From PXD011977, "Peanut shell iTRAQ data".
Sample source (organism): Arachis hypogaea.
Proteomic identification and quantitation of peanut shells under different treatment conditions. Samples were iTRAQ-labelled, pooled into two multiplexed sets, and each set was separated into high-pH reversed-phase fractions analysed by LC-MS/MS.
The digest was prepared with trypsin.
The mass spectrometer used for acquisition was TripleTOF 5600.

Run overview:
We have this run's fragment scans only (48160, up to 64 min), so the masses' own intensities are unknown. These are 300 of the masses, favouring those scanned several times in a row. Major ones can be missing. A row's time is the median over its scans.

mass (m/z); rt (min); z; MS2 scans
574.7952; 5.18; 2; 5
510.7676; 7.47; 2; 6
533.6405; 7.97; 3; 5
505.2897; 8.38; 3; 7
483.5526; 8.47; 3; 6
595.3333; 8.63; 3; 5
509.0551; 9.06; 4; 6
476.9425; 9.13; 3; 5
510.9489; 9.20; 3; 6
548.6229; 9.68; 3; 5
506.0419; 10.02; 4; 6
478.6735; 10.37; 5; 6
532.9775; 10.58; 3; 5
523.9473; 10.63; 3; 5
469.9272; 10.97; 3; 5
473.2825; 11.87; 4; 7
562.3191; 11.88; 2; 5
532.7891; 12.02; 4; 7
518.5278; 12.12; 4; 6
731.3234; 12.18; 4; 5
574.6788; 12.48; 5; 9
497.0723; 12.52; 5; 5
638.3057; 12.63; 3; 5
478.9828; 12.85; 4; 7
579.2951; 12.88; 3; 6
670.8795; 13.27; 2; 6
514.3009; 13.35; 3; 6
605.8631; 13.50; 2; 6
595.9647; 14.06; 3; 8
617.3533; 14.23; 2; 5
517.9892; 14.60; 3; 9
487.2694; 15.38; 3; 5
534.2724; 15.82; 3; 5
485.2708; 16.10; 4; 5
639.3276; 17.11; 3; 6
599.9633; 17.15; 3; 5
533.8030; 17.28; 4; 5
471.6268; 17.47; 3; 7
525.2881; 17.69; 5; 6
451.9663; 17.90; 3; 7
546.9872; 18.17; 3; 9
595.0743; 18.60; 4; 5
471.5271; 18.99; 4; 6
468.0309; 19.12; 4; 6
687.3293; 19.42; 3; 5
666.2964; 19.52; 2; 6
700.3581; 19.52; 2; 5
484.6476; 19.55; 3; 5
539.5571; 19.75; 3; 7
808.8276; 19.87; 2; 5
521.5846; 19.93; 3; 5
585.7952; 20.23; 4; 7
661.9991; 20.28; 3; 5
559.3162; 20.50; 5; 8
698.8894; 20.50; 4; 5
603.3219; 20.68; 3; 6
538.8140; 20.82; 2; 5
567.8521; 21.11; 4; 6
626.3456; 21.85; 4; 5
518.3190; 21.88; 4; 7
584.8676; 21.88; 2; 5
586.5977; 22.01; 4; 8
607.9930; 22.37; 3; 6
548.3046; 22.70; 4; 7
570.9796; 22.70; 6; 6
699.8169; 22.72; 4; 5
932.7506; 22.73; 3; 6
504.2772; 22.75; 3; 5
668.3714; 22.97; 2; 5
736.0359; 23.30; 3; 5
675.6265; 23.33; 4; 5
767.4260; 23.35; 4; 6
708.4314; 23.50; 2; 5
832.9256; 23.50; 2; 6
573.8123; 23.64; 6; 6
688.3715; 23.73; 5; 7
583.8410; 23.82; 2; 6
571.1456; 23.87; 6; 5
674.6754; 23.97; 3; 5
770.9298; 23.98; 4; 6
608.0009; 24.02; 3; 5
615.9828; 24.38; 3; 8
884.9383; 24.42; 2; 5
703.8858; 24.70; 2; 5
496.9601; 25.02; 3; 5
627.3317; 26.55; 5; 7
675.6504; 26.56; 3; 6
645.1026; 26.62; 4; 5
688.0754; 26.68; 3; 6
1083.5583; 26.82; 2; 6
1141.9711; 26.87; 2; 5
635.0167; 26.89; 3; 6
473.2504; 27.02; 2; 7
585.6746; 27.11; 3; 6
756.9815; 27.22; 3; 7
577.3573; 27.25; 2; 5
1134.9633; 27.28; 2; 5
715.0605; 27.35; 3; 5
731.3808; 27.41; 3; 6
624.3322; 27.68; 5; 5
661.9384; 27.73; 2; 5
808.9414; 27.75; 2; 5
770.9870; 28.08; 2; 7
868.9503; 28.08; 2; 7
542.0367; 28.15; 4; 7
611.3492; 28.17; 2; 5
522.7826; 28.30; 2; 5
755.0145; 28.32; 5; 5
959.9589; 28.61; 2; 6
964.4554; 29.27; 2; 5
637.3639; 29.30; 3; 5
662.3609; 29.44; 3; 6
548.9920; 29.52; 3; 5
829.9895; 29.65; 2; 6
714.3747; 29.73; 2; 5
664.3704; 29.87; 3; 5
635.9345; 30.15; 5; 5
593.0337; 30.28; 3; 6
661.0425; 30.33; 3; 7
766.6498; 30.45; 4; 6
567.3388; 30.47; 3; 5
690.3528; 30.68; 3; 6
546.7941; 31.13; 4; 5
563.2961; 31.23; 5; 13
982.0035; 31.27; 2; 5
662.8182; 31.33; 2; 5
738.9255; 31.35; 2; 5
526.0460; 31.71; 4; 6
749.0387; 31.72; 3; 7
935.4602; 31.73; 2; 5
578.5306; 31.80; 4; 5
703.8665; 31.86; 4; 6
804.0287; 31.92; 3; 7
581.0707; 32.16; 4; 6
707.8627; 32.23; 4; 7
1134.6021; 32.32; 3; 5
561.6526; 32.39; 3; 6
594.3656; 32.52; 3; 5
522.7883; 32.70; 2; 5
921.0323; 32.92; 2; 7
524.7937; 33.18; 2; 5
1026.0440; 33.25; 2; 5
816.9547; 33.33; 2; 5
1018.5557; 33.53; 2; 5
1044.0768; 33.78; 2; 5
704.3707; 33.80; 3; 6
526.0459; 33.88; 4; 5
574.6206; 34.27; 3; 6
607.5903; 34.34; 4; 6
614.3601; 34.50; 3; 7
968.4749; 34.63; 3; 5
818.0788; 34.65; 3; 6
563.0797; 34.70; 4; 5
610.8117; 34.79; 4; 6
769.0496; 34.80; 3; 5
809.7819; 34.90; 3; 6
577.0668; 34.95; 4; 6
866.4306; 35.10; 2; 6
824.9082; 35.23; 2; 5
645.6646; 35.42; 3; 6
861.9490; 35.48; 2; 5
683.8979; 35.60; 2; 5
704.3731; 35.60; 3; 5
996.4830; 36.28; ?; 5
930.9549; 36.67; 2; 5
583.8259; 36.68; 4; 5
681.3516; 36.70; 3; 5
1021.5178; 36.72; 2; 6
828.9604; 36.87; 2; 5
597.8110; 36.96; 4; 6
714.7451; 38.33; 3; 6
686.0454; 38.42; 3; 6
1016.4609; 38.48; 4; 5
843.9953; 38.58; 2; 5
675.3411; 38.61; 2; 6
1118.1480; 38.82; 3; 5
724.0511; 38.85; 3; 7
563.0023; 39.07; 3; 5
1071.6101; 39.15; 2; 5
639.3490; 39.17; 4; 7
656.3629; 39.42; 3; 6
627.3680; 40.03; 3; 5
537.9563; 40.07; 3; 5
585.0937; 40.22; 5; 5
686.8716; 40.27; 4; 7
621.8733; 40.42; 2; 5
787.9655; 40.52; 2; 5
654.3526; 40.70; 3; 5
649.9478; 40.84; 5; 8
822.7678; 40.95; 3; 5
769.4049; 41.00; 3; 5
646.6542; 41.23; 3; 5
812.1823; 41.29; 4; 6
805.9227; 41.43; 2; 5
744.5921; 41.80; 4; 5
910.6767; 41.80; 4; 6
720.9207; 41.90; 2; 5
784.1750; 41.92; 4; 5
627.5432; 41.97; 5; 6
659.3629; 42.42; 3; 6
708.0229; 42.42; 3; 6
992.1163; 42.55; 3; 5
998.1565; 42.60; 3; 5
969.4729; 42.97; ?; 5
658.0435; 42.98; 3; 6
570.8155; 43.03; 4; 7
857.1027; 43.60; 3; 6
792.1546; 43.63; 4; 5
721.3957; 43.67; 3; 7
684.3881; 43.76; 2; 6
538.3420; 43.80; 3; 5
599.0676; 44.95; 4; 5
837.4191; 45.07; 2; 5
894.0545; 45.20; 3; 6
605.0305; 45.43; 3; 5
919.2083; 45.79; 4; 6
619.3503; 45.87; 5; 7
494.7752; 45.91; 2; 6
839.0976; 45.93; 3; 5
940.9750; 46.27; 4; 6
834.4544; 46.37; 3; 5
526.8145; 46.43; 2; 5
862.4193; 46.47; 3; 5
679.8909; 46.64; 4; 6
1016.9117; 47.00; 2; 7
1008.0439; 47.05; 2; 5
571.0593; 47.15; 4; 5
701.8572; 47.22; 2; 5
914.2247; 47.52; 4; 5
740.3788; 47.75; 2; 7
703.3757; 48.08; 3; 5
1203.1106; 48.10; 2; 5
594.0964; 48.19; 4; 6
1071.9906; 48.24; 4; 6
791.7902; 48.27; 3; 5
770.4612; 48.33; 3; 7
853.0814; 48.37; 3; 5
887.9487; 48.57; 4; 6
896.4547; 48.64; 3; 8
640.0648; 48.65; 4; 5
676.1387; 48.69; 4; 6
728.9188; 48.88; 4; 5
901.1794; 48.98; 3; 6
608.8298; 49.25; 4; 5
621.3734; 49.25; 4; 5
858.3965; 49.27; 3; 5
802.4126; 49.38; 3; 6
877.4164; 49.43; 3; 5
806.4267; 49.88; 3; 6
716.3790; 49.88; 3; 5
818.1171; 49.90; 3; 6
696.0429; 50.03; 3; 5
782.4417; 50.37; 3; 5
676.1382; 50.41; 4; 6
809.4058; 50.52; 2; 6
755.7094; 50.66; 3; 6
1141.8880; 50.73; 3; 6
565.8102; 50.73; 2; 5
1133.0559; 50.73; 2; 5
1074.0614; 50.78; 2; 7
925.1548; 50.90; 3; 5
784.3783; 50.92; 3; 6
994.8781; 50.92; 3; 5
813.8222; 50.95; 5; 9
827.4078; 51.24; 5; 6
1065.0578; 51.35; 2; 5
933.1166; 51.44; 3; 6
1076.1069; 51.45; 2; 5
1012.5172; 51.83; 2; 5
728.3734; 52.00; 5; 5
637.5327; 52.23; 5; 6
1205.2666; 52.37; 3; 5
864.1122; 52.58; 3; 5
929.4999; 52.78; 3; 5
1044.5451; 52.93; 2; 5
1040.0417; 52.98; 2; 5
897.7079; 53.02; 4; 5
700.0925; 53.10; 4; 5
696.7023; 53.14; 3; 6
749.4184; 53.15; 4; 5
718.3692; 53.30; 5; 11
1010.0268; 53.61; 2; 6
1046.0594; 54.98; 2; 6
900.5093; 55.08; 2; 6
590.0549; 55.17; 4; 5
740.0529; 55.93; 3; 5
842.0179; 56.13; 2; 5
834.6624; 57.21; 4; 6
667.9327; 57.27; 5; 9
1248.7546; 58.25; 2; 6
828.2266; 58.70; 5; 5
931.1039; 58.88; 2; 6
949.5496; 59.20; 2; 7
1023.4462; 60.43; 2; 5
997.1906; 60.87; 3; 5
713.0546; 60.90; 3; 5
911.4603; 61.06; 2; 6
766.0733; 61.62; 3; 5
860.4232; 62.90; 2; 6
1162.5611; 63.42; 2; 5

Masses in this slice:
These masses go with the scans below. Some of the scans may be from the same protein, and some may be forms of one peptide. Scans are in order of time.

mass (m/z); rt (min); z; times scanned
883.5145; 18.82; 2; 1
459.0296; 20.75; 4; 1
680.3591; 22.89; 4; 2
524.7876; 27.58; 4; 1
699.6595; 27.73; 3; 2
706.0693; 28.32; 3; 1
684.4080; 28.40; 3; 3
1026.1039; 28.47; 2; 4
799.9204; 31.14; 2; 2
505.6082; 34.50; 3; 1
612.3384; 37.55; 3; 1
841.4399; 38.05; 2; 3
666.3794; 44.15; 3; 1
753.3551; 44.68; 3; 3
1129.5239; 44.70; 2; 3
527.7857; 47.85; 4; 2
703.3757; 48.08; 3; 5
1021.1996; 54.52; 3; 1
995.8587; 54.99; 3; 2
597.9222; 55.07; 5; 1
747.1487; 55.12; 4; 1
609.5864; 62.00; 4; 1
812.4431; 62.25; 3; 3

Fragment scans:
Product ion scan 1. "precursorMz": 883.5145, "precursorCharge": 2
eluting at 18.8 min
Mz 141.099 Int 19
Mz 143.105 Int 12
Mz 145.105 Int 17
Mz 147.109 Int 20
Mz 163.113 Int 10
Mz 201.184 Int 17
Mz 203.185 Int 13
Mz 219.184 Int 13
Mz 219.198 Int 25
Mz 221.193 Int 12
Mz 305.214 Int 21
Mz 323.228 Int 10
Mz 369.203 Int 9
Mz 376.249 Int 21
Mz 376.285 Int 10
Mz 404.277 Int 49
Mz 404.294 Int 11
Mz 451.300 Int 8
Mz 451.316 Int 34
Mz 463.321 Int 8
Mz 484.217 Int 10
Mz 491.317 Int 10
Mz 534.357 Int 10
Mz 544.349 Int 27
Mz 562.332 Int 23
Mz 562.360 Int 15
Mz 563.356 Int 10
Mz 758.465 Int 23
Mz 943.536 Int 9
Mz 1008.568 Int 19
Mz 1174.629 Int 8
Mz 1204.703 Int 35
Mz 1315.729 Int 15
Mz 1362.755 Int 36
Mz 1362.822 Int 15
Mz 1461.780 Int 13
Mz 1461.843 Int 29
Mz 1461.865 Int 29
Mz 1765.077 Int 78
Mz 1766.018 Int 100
Marked peaks: y1 451.316, y6 1008.568, y8 1204.703, y10 1362.755, b1 404.277, b2 491.317, b3 562.360, b5 758.465, b7 943.536, b10 1315.729, b3-H2O 544.349, a1 376.285, a2 463.321, a3 534.357
Plausible peptides:
  [iTRAQ8plex]-VSAPVGQMQLK[iTRAQ8plex] - confident, 99%

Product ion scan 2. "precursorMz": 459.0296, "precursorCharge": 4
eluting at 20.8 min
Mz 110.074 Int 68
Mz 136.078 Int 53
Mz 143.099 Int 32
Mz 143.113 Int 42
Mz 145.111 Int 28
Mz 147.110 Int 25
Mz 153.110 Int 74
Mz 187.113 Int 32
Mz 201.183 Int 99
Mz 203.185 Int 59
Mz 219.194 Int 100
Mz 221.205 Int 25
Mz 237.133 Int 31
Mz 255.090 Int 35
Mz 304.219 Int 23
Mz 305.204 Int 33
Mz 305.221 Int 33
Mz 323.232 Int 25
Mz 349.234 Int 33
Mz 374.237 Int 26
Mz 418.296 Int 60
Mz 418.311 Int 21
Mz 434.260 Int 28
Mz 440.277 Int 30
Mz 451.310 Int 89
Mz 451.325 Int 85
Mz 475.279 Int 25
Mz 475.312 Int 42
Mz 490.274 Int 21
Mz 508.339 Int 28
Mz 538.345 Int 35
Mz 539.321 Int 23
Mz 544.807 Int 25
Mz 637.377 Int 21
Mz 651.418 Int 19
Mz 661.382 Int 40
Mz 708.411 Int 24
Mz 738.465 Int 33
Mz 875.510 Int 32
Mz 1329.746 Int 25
Marked peaks: y1 451.325, y2 538.345, y4 738.465, y5 875.510, y11²⁺ 708.411, b1 418.296, b2 475.312, b4 661.382, b8-H2O²⁺ 539.321, imm. H 110.074
Plausible peptides:
  [iTRAQ8plex]-LGADVVVHSISK[iTRAQ8plex] - confident, 99%

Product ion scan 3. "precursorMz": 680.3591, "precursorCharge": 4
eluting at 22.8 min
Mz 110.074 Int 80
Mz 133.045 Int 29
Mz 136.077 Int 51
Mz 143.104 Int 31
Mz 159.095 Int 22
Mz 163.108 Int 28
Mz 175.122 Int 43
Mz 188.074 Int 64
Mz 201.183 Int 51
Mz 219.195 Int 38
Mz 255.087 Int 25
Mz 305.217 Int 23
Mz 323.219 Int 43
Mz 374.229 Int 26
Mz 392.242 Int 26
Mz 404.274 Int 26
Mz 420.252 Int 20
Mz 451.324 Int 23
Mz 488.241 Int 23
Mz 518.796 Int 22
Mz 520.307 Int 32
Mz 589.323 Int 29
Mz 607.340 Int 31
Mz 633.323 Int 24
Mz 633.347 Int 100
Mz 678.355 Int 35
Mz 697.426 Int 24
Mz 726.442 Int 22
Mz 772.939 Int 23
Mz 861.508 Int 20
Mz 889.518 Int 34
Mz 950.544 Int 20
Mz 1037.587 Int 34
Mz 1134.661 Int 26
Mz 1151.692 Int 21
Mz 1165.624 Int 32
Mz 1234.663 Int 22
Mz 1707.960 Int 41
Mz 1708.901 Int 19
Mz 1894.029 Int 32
Marked peaks: y1 175.122, y6 697.426, y10 1151.692, y13²⁺ 772.939, y14 1707.960, y16 1894.029, b1 392.242, b2 520.307, b3 607.340, y8-NH3 950.544, y10-NH3 1134.661, b3-H2O 589.323, imm. H 110.074, imm. Y 136.077
Plausible peptides:
  [iTRAQ8plex]-SQSAFSVYQQHLANRPVNVLR - fairly confident, 90%

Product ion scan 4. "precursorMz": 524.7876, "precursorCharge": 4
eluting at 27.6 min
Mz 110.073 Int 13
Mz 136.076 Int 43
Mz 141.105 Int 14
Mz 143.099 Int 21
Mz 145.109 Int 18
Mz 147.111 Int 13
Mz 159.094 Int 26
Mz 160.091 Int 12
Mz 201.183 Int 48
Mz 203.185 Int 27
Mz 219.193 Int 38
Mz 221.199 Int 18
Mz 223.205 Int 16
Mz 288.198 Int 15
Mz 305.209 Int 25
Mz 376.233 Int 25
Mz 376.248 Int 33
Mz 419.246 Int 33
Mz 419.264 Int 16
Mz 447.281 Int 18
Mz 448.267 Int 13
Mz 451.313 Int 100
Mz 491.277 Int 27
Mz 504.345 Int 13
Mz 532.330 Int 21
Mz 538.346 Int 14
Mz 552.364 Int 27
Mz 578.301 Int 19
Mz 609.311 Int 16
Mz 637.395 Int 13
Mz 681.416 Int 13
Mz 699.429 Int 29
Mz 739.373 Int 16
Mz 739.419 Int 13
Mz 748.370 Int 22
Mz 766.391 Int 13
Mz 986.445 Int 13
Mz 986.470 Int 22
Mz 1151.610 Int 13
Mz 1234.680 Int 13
Marked peaks: y1 451.313, y2 552.364, y3 699.429, b1 376.248, b2 491.277, b3 578.301, b5 766.391, b7 986.470, y3-H2O 681.416, y5-H2O²⁺ 419.264, b5-H2O 748.370, imm. Y 136.076, cleaved tag 305.209
Plausible peptides:
  [iTRAQ8plex]-AN[Deamidated]STSYGLAAGVFTK[iTRAQ8plex] - confident, 99%

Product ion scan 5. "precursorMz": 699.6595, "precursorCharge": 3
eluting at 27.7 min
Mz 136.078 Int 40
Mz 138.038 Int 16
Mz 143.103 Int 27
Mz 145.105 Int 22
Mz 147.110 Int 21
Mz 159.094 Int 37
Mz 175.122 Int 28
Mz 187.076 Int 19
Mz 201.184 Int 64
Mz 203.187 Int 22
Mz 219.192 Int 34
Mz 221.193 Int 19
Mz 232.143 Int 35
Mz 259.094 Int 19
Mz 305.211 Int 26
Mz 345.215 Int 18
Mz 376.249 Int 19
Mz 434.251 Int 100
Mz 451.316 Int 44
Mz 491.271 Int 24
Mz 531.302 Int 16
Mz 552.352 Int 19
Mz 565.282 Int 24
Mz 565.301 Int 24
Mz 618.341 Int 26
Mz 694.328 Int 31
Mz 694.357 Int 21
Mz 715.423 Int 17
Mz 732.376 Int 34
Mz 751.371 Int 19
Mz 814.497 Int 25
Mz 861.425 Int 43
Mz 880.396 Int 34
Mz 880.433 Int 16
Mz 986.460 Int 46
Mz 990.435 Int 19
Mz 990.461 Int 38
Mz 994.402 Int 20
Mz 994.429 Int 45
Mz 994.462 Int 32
Marked peaks: y1 175.122, y2 232.143, y4 531.302, y5 618.341, y6 732.376, y7 861.425, y8 990.461, b1 434.251, b2 565.301, b3 694.328, b4 751.371, b5 880.396, b6 994.429, int. EE 259.094, imm. W 159.094, cleaved tag 305.211
Plausible peptides:
  [iTRAQ8plex]-EMEGENLEENSWLGR - confident, 99%

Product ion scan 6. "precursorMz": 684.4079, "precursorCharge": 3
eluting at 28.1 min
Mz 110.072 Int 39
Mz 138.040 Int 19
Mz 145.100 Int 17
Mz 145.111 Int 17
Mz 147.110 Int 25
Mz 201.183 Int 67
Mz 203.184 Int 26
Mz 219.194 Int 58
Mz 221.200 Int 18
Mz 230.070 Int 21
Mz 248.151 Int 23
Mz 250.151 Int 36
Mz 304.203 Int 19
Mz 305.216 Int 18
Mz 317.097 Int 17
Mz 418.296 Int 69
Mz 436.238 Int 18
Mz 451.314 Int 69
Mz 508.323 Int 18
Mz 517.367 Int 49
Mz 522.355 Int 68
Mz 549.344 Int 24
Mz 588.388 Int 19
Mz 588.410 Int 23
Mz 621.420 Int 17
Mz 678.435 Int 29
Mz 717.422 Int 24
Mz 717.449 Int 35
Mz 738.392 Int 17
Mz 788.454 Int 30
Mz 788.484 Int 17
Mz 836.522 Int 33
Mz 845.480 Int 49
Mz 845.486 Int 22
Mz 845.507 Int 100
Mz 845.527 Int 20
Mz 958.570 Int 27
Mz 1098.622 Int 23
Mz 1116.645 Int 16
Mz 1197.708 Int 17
Marked peaks: y1 451.314, y2 522.355, y3 621.420, y4 678.435, y6 836.522, b1 418.296, b2 517.367, b3 588.410, b4 717.449, b5 788.484, b6 845.507, b7 958.570, b9 1116.645, b10-H2O 1197.708
Plausible peptides:
  [iTRAQ8plex]-LVAEAGIGTVASGVAK[iTRAQ8plex] - confident, 99%

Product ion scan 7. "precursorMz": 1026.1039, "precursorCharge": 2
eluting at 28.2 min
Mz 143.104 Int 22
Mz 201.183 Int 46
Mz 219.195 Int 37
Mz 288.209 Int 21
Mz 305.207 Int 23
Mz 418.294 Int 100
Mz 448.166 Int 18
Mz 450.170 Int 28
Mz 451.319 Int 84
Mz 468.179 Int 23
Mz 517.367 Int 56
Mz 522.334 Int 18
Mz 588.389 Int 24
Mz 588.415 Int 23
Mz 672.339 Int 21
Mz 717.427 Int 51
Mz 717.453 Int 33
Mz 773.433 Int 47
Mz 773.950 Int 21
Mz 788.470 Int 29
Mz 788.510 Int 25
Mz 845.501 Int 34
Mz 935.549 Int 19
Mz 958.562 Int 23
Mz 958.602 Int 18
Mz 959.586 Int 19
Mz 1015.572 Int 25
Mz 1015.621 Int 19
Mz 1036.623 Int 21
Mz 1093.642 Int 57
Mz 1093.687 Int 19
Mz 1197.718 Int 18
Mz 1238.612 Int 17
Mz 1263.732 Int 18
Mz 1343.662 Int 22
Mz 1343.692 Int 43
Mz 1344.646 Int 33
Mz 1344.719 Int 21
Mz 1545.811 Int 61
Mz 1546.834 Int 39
Same neutral mass as scan 6, in a different charge state and at about the same time. Shared peaks include scan 6's b1, b2, b4, b5, b6 and y1.
Marked peaks: y1 451.319, y8 1036.623, y9 1093.642, b1 418.294, b2 517.367, b4 717.453, b5 788.470, b6 845.501, b7 958.602, b8 1015.621, b10-H2O 1197.718
Plausible peptides:
  [iTRAQ8plex]-LVAEAGIGTVASGVAK[iTRAQ8plex] - confident, 99%

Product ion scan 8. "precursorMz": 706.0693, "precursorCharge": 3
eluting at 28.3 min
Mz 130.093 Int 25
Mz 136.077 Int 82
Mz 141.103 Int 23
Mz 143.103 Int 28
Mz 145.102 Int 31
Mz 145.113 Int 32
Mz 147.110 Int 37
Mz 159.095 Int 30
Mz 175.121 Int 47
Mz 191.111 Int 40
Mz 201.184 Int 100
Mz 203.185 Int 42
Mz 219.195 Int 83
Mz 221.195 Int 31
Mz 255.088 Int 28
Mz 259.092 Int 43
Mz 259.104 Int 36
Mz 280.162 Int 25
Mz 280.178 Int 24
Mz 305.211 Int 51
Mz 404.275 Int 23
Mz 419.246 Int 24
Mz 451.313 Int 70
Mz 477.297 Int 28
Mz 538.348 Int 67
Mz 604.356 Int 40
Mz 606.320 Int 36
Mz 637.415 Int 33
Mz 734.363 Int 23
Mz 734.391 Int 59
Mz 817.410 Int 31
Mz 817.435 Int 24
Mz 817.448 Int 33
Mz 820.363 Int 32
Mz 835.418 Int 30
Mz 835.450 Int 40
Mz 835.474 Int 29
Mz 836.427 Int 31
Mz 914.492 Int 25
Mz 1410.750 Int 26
Marked peaks: y1 451.313, y2 538.348, y3 637.415, b2 477.297, b4 734.391, b5 835.450, b5-H2O 817.435, b6-H2O 914.492, imm. Y 136.077, cleaved tag 305.211
Plausible peptides:
  [iTRAQ8plex]-TAEQTPLSALYVSK[iTRAQ8plex] - fairly confident, 90%

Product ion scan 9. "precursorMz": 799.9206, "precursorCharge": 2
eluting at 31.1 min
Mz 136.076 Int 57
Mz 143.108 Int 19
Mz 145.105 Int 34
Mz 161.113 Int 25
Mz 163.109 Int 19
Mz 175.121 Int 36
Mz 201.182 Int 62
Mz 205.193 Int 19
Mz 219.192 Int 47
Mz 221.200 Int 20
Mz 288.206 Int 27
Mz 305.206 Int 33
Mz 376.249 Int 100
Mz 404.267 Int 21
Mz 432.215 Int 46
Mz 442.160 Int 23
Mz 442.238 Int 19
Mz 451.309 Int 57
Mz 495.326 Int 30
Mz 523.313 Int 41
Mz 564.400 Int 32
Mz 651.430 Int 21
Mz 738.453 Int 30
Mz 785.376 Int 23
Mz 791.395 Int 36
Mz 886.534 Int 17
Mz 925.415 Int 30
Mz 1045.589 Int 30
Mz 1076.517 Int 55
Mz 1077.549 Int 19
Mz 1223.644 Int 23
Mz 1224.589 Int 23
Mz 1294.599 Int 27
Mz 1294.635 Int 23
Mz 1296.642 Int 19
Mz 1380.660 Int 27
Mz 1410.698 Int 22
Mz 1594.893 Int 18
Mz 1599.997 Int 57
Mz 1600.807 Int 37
Marked peaks: y1 175.121, y3 432.215, y9 1076.517, b1 376.249, b2 523.313, a2 495.326, precursor-NH3²⁺ 791.395
Plausible peptides:
  [iTRAQ8plex]-AFPFTIADQER - fairly confident, 90%

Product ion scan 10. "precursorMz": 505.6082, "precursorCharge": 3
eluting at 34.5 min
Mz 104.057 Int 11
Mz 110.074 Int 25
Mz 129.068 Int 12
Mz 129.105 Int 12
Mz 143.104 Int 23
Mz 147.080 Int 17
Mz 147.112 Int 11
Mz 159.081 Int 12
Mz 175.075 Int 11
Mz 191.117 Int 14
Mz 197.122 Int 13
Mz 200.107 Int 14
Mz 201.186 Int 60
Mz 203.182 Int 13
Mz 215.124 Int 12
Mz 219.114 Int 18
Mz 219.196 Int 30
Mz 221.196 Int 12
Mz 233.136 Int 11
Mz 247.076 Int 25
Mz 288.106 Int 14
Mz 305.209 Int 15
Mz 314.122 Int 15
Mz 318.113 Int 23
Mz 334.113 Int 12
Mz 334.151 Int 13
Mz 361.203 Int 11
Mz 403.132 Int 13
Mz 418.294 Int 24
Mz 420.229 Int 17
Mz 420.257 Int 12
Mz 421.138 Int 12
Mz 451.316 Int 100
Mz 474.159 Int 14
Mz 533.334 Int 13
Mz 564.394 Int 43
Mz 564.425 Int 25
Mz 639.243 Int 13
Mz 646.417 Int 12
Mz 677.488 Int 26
Marked peaks: y1 451.316, y2 564.394, y3 677.488, b2 175.075, b4 421.138, b6 639.243, b3-H2O 288.106, b4-H2O 403.132, b5-H2O 474.159, int. MDA 318.113, cleaved tag 305.209
Plausible peptides:
  SSMDAFAQILK[iTRAQ8plex] - confident, 99%

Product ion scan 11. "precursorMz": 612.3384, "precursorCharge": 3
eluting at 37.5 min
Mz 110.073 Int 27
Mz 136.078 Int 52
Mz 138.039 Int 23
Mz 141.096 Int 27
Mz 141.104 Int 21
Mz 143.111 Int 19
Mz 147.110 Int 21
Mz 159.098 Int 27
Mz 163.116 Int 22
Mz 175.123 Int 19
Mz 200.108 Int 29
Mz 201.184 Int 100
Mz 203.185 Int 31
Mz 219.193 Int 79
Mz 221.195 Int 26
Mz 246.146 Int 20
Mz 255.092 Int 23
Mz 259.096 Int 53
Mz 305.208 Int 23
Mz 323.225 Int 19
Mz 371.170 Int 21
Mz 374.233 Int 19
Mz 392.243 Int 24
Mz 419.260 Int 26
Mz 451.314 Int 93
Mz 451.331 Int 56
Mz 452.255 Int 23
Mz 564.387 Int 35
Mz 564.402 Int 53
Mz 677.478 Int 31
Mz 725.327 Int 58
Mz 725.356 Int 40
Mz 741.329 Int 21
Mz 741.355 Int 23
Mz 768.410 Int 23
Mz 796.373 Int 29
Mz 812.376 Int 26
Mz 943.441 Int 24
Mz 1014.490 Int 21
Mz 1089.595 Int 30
Against scan 10, the neutral mass is about 320.19 Da heavier. Shared peaks include scan 10's y1, y2 and y3. Moved by the same mass: that scan's b4 to 741.329.
Marked peaks: y1 451.314, y2 564.402, y3 677.478, b1 392.243, b4 741.329, b5 812.376
Plausible peptides:
  [iTRAQ8plex]-SSM[Oxidation]DAFAQILK[iTRAQ8plex] - confident, 99%

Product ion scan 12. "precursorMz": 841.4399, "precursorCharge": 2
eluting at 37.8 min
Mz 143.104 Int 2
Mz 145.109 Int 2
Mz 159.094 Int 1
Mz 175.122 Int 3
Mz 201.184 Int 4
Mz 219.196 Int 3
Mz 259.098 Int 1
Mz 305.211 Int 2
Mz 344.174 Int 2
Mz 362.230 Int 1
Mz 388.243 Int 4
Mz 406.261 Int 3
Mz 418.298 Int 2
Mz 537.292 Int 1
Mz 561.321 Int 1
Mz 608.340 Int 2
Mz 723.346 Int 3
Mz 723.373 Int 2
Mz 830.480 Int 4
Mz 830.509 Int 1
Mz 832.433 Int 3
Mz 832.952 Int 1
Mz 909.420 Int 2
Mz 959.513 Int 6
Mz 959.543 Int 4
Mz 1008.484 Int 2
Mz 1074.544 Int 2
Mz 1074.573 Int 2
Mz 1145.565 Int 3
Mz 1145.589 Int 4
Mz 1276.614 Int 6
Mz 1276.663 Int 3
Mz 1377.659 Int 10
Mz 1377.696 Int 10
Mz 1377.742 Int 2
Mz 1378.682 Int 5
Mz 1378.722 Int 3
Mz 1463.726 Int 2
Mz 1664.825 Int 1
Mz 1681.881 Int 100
Marked peaks: y1 175.122, y4 561.321, y7 830.480, y8 959.543, y9 1074.544, y10 1145.589, y11 1276.614, b1 406.261, b2 537.292, b3 608.340, b4 723.373, b6 909.420, b7 1008.484, y2-NH3 344.174, precursor-H2O²⁺ 832.433, precursor 1681.881, imm. W 159.094, cleaved tag 305.211
Plausible peptides:
  [iTRAQ8plex]-TMADEGVISLWR - confident, 99%

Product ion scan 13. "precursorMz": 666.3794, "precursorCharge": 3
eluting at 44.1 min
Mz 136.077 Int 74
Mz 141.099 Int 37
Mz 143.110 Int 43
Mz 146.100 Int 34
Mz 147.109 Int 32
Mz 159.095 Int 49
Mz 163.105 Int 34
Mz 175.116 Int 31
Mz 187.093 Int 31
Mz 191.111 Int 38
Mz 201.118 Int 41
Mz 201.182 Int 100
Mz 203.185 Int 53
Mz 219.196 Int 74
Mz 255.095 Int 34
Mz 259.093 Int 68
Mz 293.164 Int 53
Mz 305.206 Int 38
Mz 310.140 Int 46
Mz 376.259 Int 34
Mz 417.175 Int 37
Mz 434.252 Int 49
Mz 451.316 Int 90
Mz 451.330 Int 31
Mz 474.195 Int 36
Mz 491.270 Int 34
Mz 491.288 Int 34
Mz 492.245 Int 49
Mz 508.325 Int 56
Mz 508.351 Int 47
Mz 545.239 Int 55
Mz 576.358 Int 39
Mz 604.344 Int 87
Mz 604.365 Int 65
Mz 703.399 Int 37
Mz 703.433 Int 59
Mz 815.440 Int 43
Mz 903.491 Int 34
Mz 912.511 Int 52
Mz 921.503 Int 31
Marked peaks: y1 451.316, b1 434.252, b2 491.270, b3 604.365, b4 703.433, b6 921.503, b6-H2O 903.491, a3 576.358
Plausible peptides:
  [iTRAQ8plex]-EGLVMSLEVNIGK[iTRAQ8plex] - confident, 99%

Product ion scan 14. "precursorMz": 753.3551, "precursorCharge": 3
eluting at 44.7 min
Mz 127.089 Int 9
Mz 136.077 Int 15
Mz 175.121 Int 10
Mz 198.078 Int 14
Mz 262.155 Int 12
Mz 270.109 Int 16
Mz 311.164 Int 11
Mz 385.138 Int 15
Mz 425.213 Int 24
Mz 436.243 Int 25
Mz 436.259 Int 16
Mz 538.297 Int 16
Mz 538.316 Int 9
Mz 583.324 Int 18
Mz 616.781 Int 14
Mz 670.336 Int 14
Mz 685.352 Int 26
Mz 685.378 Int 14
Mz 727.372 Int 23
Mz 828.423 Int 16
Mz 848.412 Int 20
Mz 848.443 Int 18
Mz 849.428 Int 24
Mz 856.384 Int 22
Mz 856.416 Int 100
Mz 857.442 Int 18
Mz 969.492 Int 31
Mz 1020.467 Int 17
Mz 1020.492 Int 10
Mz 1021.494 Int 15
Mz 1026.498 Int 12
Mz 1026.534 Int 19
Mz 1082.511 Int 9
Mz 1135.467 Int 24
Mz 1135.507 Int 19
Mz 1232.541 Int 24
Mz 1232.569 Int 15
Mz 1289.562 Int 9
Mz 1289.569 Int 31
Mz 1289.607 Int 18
Marked peaks: y1 175.121, y2 262.155, y3 425.213, y4 538.297, y5 685.378, y6 848.443, y8 1020.467, y9 1135.507, y10 1232.569, y10²⁺ 616.781, y11 1289.569, b1 436.259, b2 583.324, b4 727.372, b5 856.416, b6 969.492, b7 1026.534, a5 828.423, int. GPD 270.109, int. PDGD 385.138, imm. Y 136.077
Plausible peptides:
  [iTRAQ8plex]-MFSGELGPDGDYFIYSR - confident, 99%

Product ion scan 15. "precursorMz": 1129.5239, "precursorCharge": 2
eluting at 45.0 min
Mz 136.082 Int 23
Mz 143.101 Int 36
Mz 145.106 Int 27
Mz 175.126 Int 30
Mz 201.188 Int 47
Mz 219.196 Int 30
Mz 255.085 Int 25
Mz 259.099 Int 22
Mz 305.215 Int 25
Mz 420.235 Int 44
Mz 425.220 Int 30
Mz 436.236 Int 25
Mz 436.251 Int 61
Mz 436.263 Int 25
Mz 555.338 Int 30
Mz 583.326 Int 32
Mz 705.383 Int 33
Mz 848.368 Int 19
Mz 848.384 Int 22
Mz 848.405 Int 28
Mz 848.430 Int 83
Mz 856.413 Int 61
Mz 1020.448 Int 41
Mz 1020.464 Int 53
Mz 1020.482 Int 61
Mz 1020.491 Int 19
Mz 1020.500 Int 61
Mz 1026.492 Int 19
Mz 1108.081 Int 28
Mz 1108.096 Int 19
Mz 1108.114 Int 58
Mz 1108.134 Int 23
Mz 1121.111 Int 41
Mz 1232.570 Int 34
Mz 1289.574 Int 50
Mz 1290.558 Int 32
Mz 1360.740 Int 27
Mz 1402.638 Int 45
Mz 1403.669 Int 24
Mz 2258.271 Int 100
Same neutral mass as scan 14, in a different charge state and at about the same time. Recurring here: scan 14's b1, b2, b5, y3, y6, y8, y10 and y11.
Marked peaks: y3 425.220, y6 848.430, y8 1020.482, y10 1232.570, y11 1289.574, y12 1402.638, b1 436.251, b2 583.326, b5 856.413, a2 555.338, cleaved tag 305.215
Plausible peptides:
  [iTRAQ8plex]-MFSGELGPDGDYFIYSR - confident, 99%

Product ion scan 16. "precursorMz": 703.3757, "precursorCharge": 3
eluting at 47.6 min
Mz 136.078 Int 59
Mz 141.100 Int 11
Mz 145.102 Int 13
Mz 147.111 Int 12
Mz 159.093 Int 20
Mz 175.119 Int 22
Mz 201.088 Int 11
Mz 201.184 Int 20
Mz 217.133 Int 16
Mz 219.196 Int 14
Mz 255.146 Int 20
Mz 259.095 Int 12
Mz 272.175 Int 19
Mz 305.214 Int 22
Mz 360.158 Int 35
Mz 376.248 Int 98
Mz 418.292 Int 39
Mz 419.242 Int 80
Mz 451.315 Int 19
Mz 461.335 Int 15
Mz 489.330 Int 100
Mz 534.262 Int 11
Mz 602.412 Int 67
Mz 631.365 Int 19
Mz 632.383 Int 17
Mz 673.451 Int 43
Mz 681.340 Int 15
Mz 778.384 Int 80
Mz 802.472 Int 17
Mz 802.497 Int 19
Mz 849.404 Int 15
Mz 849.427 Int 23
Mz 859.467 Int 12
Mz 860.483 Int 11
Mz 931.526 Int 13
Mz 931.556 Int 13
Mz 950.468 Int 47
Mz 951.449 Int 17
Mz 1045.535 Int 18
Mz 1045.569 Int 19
Marked peaks: y1 175.119, y2 272.175, y3 419.242, y4 534.262, y5 681.340, y6 778.384, y7 849.427, y8 950.468, b1 376.248, b2 489.330, b3 602.412, b4 673.451, b5 802.497, b6 931.526, b7 1045.569, y2-NH3 255.146, y9-H2O 1045.535, a2 461.335, int. AE 201.088, cleaved tag 305.214
Plausible peptides:
  [iTRAQ8plex]-AIIAEENLTAPFDFPR - confident, 99%

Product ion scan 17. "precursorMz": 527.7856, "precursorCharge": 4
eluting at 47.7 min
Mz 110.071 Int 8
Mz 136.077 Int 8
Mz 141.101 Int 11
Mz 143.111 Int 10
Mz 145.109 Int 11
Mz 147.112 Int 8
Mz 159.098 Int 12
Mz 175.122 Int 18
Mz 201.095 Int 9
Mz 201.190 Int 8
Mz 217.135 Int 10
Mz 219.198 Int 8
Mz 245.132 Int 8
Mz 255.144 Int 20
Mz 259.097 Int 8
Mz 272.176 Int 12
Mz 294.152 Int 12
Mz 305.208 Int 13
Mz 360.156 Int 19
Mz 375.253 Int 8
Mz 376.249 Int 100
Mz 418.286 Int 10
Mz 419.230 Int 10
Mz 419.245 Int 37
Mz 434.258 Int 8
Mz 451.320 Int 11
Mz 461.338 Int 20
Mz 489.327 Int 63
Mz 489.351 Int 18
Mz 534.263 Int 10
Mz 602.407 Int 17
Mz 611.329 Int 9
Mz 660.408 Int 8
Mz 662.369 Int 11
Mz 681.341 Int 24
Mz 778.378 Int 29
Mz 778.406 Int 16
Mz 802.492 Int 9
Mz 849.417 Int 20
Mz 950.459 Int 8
Same neutral mass as scan 16, in a different charge state and at about the same time. Shared peaks include scan 16's y1, y2, y3, y4, y5, y6, y7 and y8.
Marked peaks: y1 175.122, y2 272.176, y3 419.245, y4 534.263, y5 681.341, y6 778.378, y7 849.417, y8 950.459, b1 376.249, b2 489.327, b3 602.407, b5 802.492, y2-NH3 255.144, a2 461.338, cleaved tag 305.208
Plausible peptides:
  [iTRAQ8plex]-AIIAEENLTAPFDFPR - confident, 99%

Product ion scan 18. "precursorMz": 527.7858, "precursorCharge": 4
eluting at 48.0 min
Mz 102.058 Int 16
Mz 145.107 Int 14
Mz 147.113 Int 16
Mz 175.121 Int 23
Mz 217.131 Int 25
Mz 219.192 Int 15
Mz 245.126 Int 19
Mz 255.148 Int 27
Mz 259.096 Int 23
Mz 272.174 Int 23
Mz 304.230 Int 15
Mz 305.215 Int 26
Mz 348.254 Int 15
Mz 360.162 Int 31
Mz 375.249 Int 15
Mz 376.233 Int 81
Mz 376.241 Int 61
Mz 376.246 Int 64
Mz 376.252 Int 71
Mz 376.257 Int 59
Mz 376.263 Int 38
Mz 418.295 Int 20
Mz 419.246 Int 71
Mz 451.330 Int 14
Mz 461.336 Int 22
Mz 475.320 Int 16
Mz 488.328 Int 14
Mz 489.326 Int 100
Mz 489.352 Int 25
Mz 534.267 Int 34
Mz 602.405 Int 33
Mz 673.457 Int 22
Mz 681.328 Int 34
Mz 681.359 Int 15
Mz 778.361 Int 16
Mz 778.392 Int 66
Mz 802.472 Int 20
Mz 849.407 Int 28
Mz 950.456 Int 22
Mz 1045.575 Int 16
The same precursor as scan 17 and at about the same time. The peaks in common include that scan's b2, y1, y2, y3, y4, y5, y6 and y8.
Marked peaks: y1 175.121, y2 272.174, y3 419.246, y4 534.267, y5 681.328, y6 778.392, y8 950.456, b1 376.252, b2 489.326, b4 673.457, b7 1045.575, y2-NH3 255.148, a1 348.254, a2 461.336, int. EE 259.096, cleaved tag 305.215
Plausible peptides:
  [iTRAQ8plex]-AIIAEENLTAPFDFPR - confident, 99%

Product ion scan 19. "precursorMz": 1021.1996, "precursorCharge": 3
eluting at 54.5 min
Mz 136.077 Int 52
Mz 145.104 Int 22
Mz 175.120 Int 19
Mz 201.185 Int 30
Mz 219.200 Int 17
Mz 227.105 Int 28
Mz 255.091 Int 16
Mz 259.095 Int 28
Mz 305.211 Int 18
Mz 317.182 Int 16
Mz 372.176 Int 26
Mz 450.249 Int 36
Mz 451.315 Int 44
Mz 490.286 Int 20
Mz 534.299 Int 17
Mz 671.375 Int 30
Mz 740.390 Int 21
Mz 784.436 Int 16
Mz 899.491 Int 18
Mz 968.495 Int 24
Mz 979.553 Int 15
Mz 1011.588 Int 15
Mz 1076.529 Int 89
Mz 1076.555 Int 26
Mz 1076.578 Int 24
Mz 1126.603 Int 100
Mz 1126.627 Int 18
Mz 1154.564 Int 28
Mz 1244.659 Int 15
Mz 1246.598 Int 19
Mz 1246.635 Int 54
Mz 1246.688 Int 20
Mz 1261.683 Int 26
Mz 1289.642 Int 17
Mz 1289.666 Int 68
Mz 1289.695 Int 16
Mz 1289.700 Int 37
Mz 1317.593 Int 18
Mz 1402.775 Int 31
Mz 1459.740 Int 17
Marked peaks: y1 175.120, y9 1076.529, y11 1246.635, y13 1459.740, y17²⁺ 968.495, b3 671.375, b5 899.491, b5²⁺ 450.249, b7 1126.627, b8 1289.666, b9 1402.775, a8 1261.683, imm. Y 136.077, cleaved tag 305.211
Plausible peptides:
  [iTRAQ8plex]-TQHLDLNYLLSNVGLPEWSSTTIR - fairly confident, 90%

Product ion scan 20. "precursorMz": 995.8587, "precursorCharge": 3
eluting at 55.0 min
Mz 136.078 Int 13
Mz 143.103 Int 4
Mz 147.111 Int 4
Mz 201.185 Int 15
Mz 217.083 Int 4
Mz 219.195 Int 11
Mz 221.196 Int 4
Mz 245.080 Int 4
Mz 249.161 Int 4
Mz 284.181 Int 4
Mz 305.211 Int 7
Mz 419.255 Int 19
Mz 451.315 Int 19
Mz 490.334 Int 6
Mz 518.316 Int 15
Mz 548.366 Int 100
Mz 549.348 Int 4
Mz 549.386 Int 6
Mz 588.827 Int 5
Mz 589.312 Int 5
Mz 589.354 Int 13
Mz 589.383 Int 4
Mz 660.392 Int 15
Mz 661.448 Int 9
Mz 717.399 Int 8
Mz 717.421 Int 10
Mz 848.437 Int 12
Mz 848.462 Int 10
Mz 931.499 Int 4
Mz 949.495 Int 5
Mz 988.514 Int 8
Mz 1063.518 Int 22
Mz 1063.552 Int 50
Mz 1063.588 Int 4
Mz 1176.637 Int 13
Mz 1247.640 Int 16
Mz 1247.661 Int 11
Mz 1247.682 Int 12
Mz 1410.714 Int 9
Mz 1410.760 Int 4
Marked peaks: y1 451.315, y2 548.366, y3 661.448, b1 419.255, b2 518.316, b3 589.354, b4 660.392, b5 717.421, b6 848.462, b7 949.495, b9 1063.552, b10 1176.637, b11 1247.682, b12 1410.714, b7-H2O 931.499, b8-H2O 988.514, a2 490.334, int. DT 217.083, imm. Y 136.078, cleaved tag 305.211
Plausible peptides:
  [iTRAQ8plex]-NVAAGMTGGLAYILDEDDTLIPK[iTRAQ8plex] - confident, 99%

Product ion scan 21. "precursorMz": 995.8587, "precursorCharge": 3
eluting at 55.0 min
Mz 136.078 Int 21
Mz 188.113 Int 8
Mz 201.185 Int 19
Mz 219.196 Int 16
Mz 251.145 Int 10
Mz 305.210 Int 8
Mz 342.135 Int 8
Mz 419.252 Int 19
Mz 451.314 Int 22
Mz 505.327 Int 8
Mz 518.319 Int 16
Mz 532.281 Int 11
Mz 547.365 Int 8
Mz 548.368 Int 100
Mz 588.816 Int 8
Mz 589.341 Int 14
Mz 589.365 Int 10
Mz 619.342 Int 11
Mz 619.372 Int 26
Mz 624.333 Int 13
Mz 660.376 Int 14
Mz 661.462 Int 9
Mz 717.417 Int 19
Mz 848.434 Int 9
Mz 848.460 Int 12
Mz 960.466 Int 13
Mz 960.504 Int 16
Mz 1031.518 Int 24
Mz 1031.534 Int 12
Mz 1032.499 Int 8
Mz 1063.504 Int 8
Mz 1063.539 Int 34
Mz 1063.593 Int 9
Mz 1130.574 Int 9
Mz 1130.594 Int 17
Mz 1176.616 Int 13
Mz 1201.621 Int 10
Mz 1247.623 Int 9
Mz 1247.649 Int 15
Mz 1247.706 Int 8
The same precursor as scan 20 and at about the same time. The peaks in common include scan 20's b3, b5, b6, b9, b10, y1, y2 and y3.
Marked peaks: y1 451.314, y2 548.368, y3 661.462, b1 419.252, b2 518.319, b3 589.365, b5 717.417, b6 848.460, b9 1063.539, b10 1176.616, b11 1247.649, imm. Y 136.078, cleaved tag 305.210
Plausible peptides:
  [iTRAQ8plex]-NVAAGMTGGLAYILDEDDTLIPK[iTRAQ8plex] - confident, 99%

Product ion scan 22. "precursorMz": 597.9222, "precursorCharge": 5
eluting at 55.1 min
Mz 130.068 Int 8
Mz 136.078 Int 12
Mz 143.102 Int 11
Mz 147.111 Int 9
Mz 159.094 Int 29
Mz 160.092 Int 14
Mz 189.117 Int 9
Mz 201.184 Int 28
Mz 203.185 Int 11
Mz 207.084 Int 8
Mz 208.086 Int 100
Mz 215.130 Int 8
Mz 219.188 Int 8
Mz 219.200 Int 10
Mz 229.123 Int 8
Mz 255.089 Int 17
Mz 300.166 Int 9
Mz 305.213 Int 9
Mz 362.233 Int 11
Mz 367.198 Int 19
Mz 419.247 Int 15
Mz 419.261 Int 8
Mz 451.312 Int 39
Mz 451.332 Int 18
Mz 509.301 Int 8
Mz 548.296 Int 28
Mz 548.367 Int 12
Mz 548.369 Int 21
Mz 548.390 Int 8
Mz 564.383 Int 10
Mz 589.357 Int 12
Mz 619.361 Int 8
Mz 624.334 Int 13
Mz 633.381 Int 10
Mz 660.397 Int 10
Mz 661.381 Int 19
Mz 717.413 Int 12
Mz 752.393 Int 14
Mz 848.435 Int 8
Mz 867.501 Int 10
The same neutral mass as scan 20, at another charge and at about the same time. Recurring here: scan 20's b1, b3, b4, b5, y1 and y2.
Marked peaks: y1 451.312, y2 548.369, b1 419.261, b3 589.357, b4 660.397, b5 717.413, imm. Y 136.078, cleaved tag 305.213
Plausible peptides:
  [iTRAQ8plex]-NVAAGMTGGLAYILDEDDTLIPK[iTRAQ8plex] - fairly confident, 90%

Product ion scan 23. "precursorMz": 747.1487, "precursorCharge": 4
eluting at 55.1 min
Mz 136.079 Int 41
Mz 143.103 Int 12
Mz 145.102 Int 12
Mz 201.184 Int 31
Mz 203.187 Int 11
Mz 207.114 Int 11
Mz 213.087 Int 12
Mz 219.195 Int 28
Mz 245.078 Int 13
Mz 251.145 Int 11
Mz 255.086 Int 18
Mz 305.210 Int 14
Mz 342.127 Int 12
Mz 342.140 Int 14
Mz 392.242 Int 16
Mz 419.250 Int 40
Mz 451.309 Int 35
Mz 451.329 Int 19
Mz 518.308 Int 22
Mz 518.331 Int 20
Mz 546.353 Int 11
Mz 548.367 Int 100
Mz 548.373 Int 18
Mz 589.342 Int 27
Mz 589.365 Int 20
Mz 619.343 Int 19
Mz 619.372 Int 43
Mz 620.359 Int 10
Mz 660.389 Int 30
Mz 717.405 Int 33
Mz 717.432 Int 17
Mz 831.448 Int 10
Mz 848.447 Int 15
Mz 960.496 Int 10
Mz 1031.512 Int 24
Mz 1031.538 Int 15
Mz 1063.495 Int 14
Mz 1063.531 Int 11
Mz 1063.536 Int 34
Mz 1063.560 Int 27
Same neutral mass as scan 22, at another charge and at about the same time. Shared peaks include scan 22's b1, b3, b4 and y2.
Marked peaks: y2 548.373, b1 419.250, b2 518.331, b3 589.365, b4 660.389, b5 717.432, b6 848.447, b9 1063.560, b6-NH3 831.448
Plausible peptides:
  [iTRAQ8plex]-NVAAGMTGGLAYILDEDDTLIPK[iTRAQ8plex] - fairly confident, 90%

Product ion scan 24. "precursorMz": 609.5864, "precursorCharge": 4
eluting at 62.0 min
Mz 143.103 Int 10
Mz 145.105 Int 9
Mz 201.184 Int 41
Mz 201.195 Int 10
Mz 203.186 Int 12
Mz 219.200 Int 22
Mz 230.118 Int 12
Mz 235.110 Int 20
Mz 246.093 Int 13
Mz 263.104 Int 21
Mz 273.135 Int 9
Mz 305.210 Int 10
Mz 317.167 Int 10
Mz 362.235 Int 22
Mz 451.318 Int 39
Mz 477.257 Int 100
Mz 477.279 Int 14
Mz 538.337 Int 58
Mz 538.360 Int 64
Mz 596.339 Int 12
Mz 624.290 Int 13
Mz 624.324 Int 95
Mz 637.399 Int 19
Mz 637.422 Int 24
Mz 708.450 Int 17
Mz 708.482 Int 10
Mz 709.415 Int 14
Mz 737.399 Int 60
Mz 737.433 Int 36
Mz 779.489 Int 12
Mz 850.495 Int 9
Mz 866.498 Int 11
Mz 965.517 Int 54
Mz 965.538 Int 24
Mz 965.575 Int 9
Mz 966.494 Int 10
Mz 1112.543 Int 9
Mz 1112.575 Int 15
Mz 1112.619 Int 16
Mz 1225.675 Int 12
Marked peaks: y1 451.318, y2 538.360, y3 637.422, y4 708.450, y5 779.489, y7 965.575, b1 362.235, b2 477.257, b3 624.324, b4 737.399, b5 850.495, b6 965.517, b7 1112.575, b8 1225.675, a3 596.339, a4 709.415, cleaved tag 305.210
Plausible peptides:
  [iTRAQ8plex]-GN[Deamidated]FLIDFLMGGVSAAVSK[iTRAQ8plex] - confident, 99%

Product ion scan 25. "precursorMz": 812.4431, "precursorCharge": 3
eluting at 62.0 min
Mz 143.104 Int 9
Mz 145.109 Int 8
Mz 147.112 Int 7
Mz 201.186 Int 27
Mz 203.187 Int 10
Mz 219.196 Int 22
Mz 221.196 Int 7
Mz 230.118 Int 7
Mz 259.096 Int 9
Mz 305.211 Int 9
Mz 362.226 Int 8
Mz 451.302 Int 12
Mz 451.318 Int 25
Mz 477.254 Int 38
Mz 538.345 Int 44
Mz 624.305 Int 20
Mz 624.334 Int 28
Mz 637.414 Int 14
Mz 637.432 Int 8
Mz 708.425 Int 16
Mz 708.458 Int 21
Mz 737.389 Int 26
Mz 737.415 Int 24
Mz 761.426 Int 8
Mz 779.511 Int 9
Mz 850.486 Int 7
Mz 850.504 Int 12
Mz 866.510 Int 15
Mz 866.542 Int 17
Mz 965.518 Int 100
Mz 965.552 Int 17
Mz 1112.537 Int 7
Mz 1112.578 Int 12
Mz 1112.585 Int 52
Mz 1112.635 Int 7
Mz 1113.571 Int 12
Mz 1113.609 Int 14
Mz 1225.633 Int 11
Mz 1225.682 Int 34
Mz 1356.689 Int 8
The same neutral mass as scan 24, at another charge and at about the same time. The peaks in common include that scan's b4, b5, b6, b7, b8, y1, y3 and y4.
Marked peaks: y1 451.318, y2 538.345, y3 637.414, y4 708.458, y6 866.510, b2 477.254, b3 624.334, b4 737.415, b5 850.504, b6 965.518, b7 1112.585, b8 1225.682, cleaved tag 305.211
Plausible peptides:
  [iTRAQ8plex]-GN[Deamidated]FLIDFLMGGVSAAVSK[iTRAQ8plex] - confident, 98%

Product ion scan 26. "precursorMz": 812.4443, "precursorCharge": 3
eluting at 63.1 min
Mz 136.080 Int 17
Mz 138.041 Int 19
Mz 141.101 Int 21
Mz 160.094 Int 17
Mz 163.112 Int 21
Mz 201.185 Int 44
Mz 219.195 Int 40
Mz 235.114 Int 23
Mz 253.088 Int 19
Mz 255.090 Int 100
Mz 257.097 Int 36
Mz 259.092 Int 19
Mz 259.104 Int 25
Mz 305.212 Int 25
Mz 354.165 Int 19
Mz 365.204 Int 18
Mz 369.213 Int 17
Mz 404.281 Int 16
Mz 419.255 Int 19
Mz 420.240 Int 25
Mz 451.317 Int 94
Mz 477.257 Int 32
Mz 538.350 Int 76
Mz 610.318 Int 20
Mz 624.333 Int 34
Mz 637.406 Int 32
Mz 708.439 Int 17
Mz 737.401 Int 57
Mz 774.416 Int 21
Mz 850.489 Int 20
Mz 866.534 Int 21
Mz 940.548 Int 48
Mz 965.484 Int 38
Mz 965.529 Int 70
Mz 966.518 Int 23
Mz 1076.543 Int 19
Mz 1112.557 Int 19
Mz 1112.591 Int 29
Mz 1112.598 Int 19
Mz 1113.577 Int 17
Same precursor as scan 25. Recurring here: that scan's b3, b4, b5, b6, b7, y1, y2 and y3.
Marked peaks: y1 451.317, y2 538.350, y3 637.406, y6 866.534, b2 477.257, b3 624.333, b4 737.401, b5 850.489, b6 965.529, b7 1112.591, cleaved tag 305.212
Plausible peptides:
  [iTRAQ8plex]-GN[Deamidated]FLIDFLMGGVSAAVSK[iTRAQ8plex] - confident, 98%

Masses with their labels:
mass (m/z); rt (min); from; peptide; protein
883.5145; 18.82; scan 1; [iTRAQ8plex]-VSAPVGQMQLK[iTRAQ8plex]; glutamate synthase (ferredoxin) (A0A445CLY7)
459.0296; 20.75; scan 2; [iTRAQ8plex]-LGADVVVHSISK[iTRAQ8plex]; Methionine gamma-lyase (A0A444XPF7)
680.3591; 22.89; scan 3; [iTRAQ8plex]-SQSAFSVYQQHLANRPVNVLR; glutamate synthase (ferredoxin) (A0A445CLY7)
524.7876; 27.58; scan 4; [iTRAQ8plex]-AN[Deamidated]STSYGLAAGVFTK[iTRAQ8plex]; aldehyde dehydrogenase (NAD(+)) (A0A445D0R5)
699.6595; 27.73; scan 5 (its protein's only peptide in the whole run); [iTRAQ8plex]-EMEGENLEENSWLGR; PROP1-like PPR domain-containing protein (A0A444YHW6) (rests on one peptide)
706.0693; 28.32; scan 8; [iTRAQ8plex]-TAEQTPLSALYVSK[iTRAQ8plex]; aldehyde dehydrogenase (NAD(+)) (A0A445D0R5)
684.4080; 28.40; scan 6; [iTRAQ8plex]-LVAEAGIGTVASGVAK[iTRAQ8plex]; glutamate synthase (ferredoxin) (A0A445CLY7)
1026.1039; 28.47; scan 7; [iTRAQ8plex]-LVAEAGIGTVASGVAK[iTRAQ8plex]; glutamate synthase (ferredoxin) (A0A445CLY7)
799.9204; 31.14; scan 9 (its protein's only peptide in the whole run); [iTRAQ8plex]-AFPFTIADQER; Protein SIEVE ELEMENT OCCLUSION B (A0A445BI23) (rests on one peptide)
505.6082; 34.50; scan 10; SSMDAFAQILK[iTRAQ8plex]; ADP,ATP carrier protein (A0A445BYZ0)
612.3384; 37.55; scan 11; [iTRAQ8plex]-SSM[Oxidation]DAFAQILK[iTRAQ8plex]; ADP,ATP carrier protein (A0A445BYZ0)
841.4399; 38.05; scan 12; [iTRAQ8plex]-TMADEGVISLWR; ADP,ATP carrier protein (A0A445BYZ0)
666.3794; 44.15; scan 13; [iTRAQ8plex]-EGLVMSLEVNIGK[iTRAQ8plex]; glutamate synthase (ferredoxin) (A0A445CLY7)
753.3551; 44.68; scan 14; [iTRAQ8plex]-MFSGELGPDGDYFIYSR; Methionine gamma-lyase (A0A444XPF7)
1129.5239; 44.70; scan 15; [iTRAQ8plex]-MFSGELGPDGDYFIYSR; Methionine gamma-lyase (A0A444XPF7)
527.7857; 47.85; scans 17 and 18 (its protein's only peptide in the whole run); [iTRAQ8plex]-AIIAEENLTAPFDFPR; EF-hand domain-containing protein (A0A444Z8W2) (rests on one peptide)
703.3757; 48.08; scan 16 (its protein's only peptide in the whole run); [iTRAQ8plex]-AIIAEENLTAPFDFPR; EF-hand domain-containing protein (A0A444Z8W2) (rests on one peptide)
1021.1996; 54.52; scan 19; [iTRAQ8plex]-TQHLDLNYLLSNVGLPEWSSTTIR; glutamate synthase (ferredoxin) (A0A445CLY7)
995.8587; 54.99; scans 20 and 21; [iTRAQ8plex]-NVAAGMTGGLAYILDEDDTLIPK[iTRAQ8plex]; glutamate synthase (ferredoxin) (A0A445CLY7)
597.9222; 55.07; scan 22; [iTRAQ8plex]-NVAAGMTGGLAYILDEDDTLIPK[iTRAQ8plex]; glutamate synthase (ferredoxin) (A0A445CLY7)
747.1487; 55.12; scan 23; [iTRAQ8plex]-NVAAGMTGGLAYILDEDDTLIPK[iTRAQ8plex]; glutamate synthase (ferredoxin) (A0A445CLY7)
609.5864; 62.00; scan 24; [iTRAQ8plex]-GN[Deamidated]FLIDFLMGGVSAAVSK[iTRAQ8plex]; ADP,ATP carrier protein (A0A445BYZ0)
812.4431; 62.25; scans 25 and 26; [iTRAQ8plex]-GN[Deamidated]FLIDFLMGGVSAAVSK[iTRAQ8plex]; ADP,ATP carrier protein (A0A445BYZ0)

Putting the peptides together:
- Scans 1, 3, 6, 7, 13, 19, 20, 21, 22 and 23: 6 peptides of glutamate synthase (ferredoxin) (Ahy_A06g026891, A0A445CLY7). These scans cover residues 624-636, 927-947, 1138-1153, 1316-1339, 1522-1544 and 1555-1565 of its 1627 residues.
- Scans 2, 14 and 15: 2 peptides of Methionine gamma-lyase (Ahy_B09g097316, A0A444XPF7). These scans cover residues 74-90 and 230-241 of its 442 residues.
- Scans 4 and 8: 2 peptides of aldehyde dehydrogenase (NAD(+)) (Ahy_A05g022516, A0A445D0R5). These scans cover residues 226-239 and 461-475 of its 542 residues.
- Scans 10, 11, 12, 24, 25 and 26: 3 peptides of ADP,ATP carrier protein (Ahy_A08g040348, A0A445BYZ0). These scans cover residues 392-409, 448-459 and 639-649 of its 694 residues.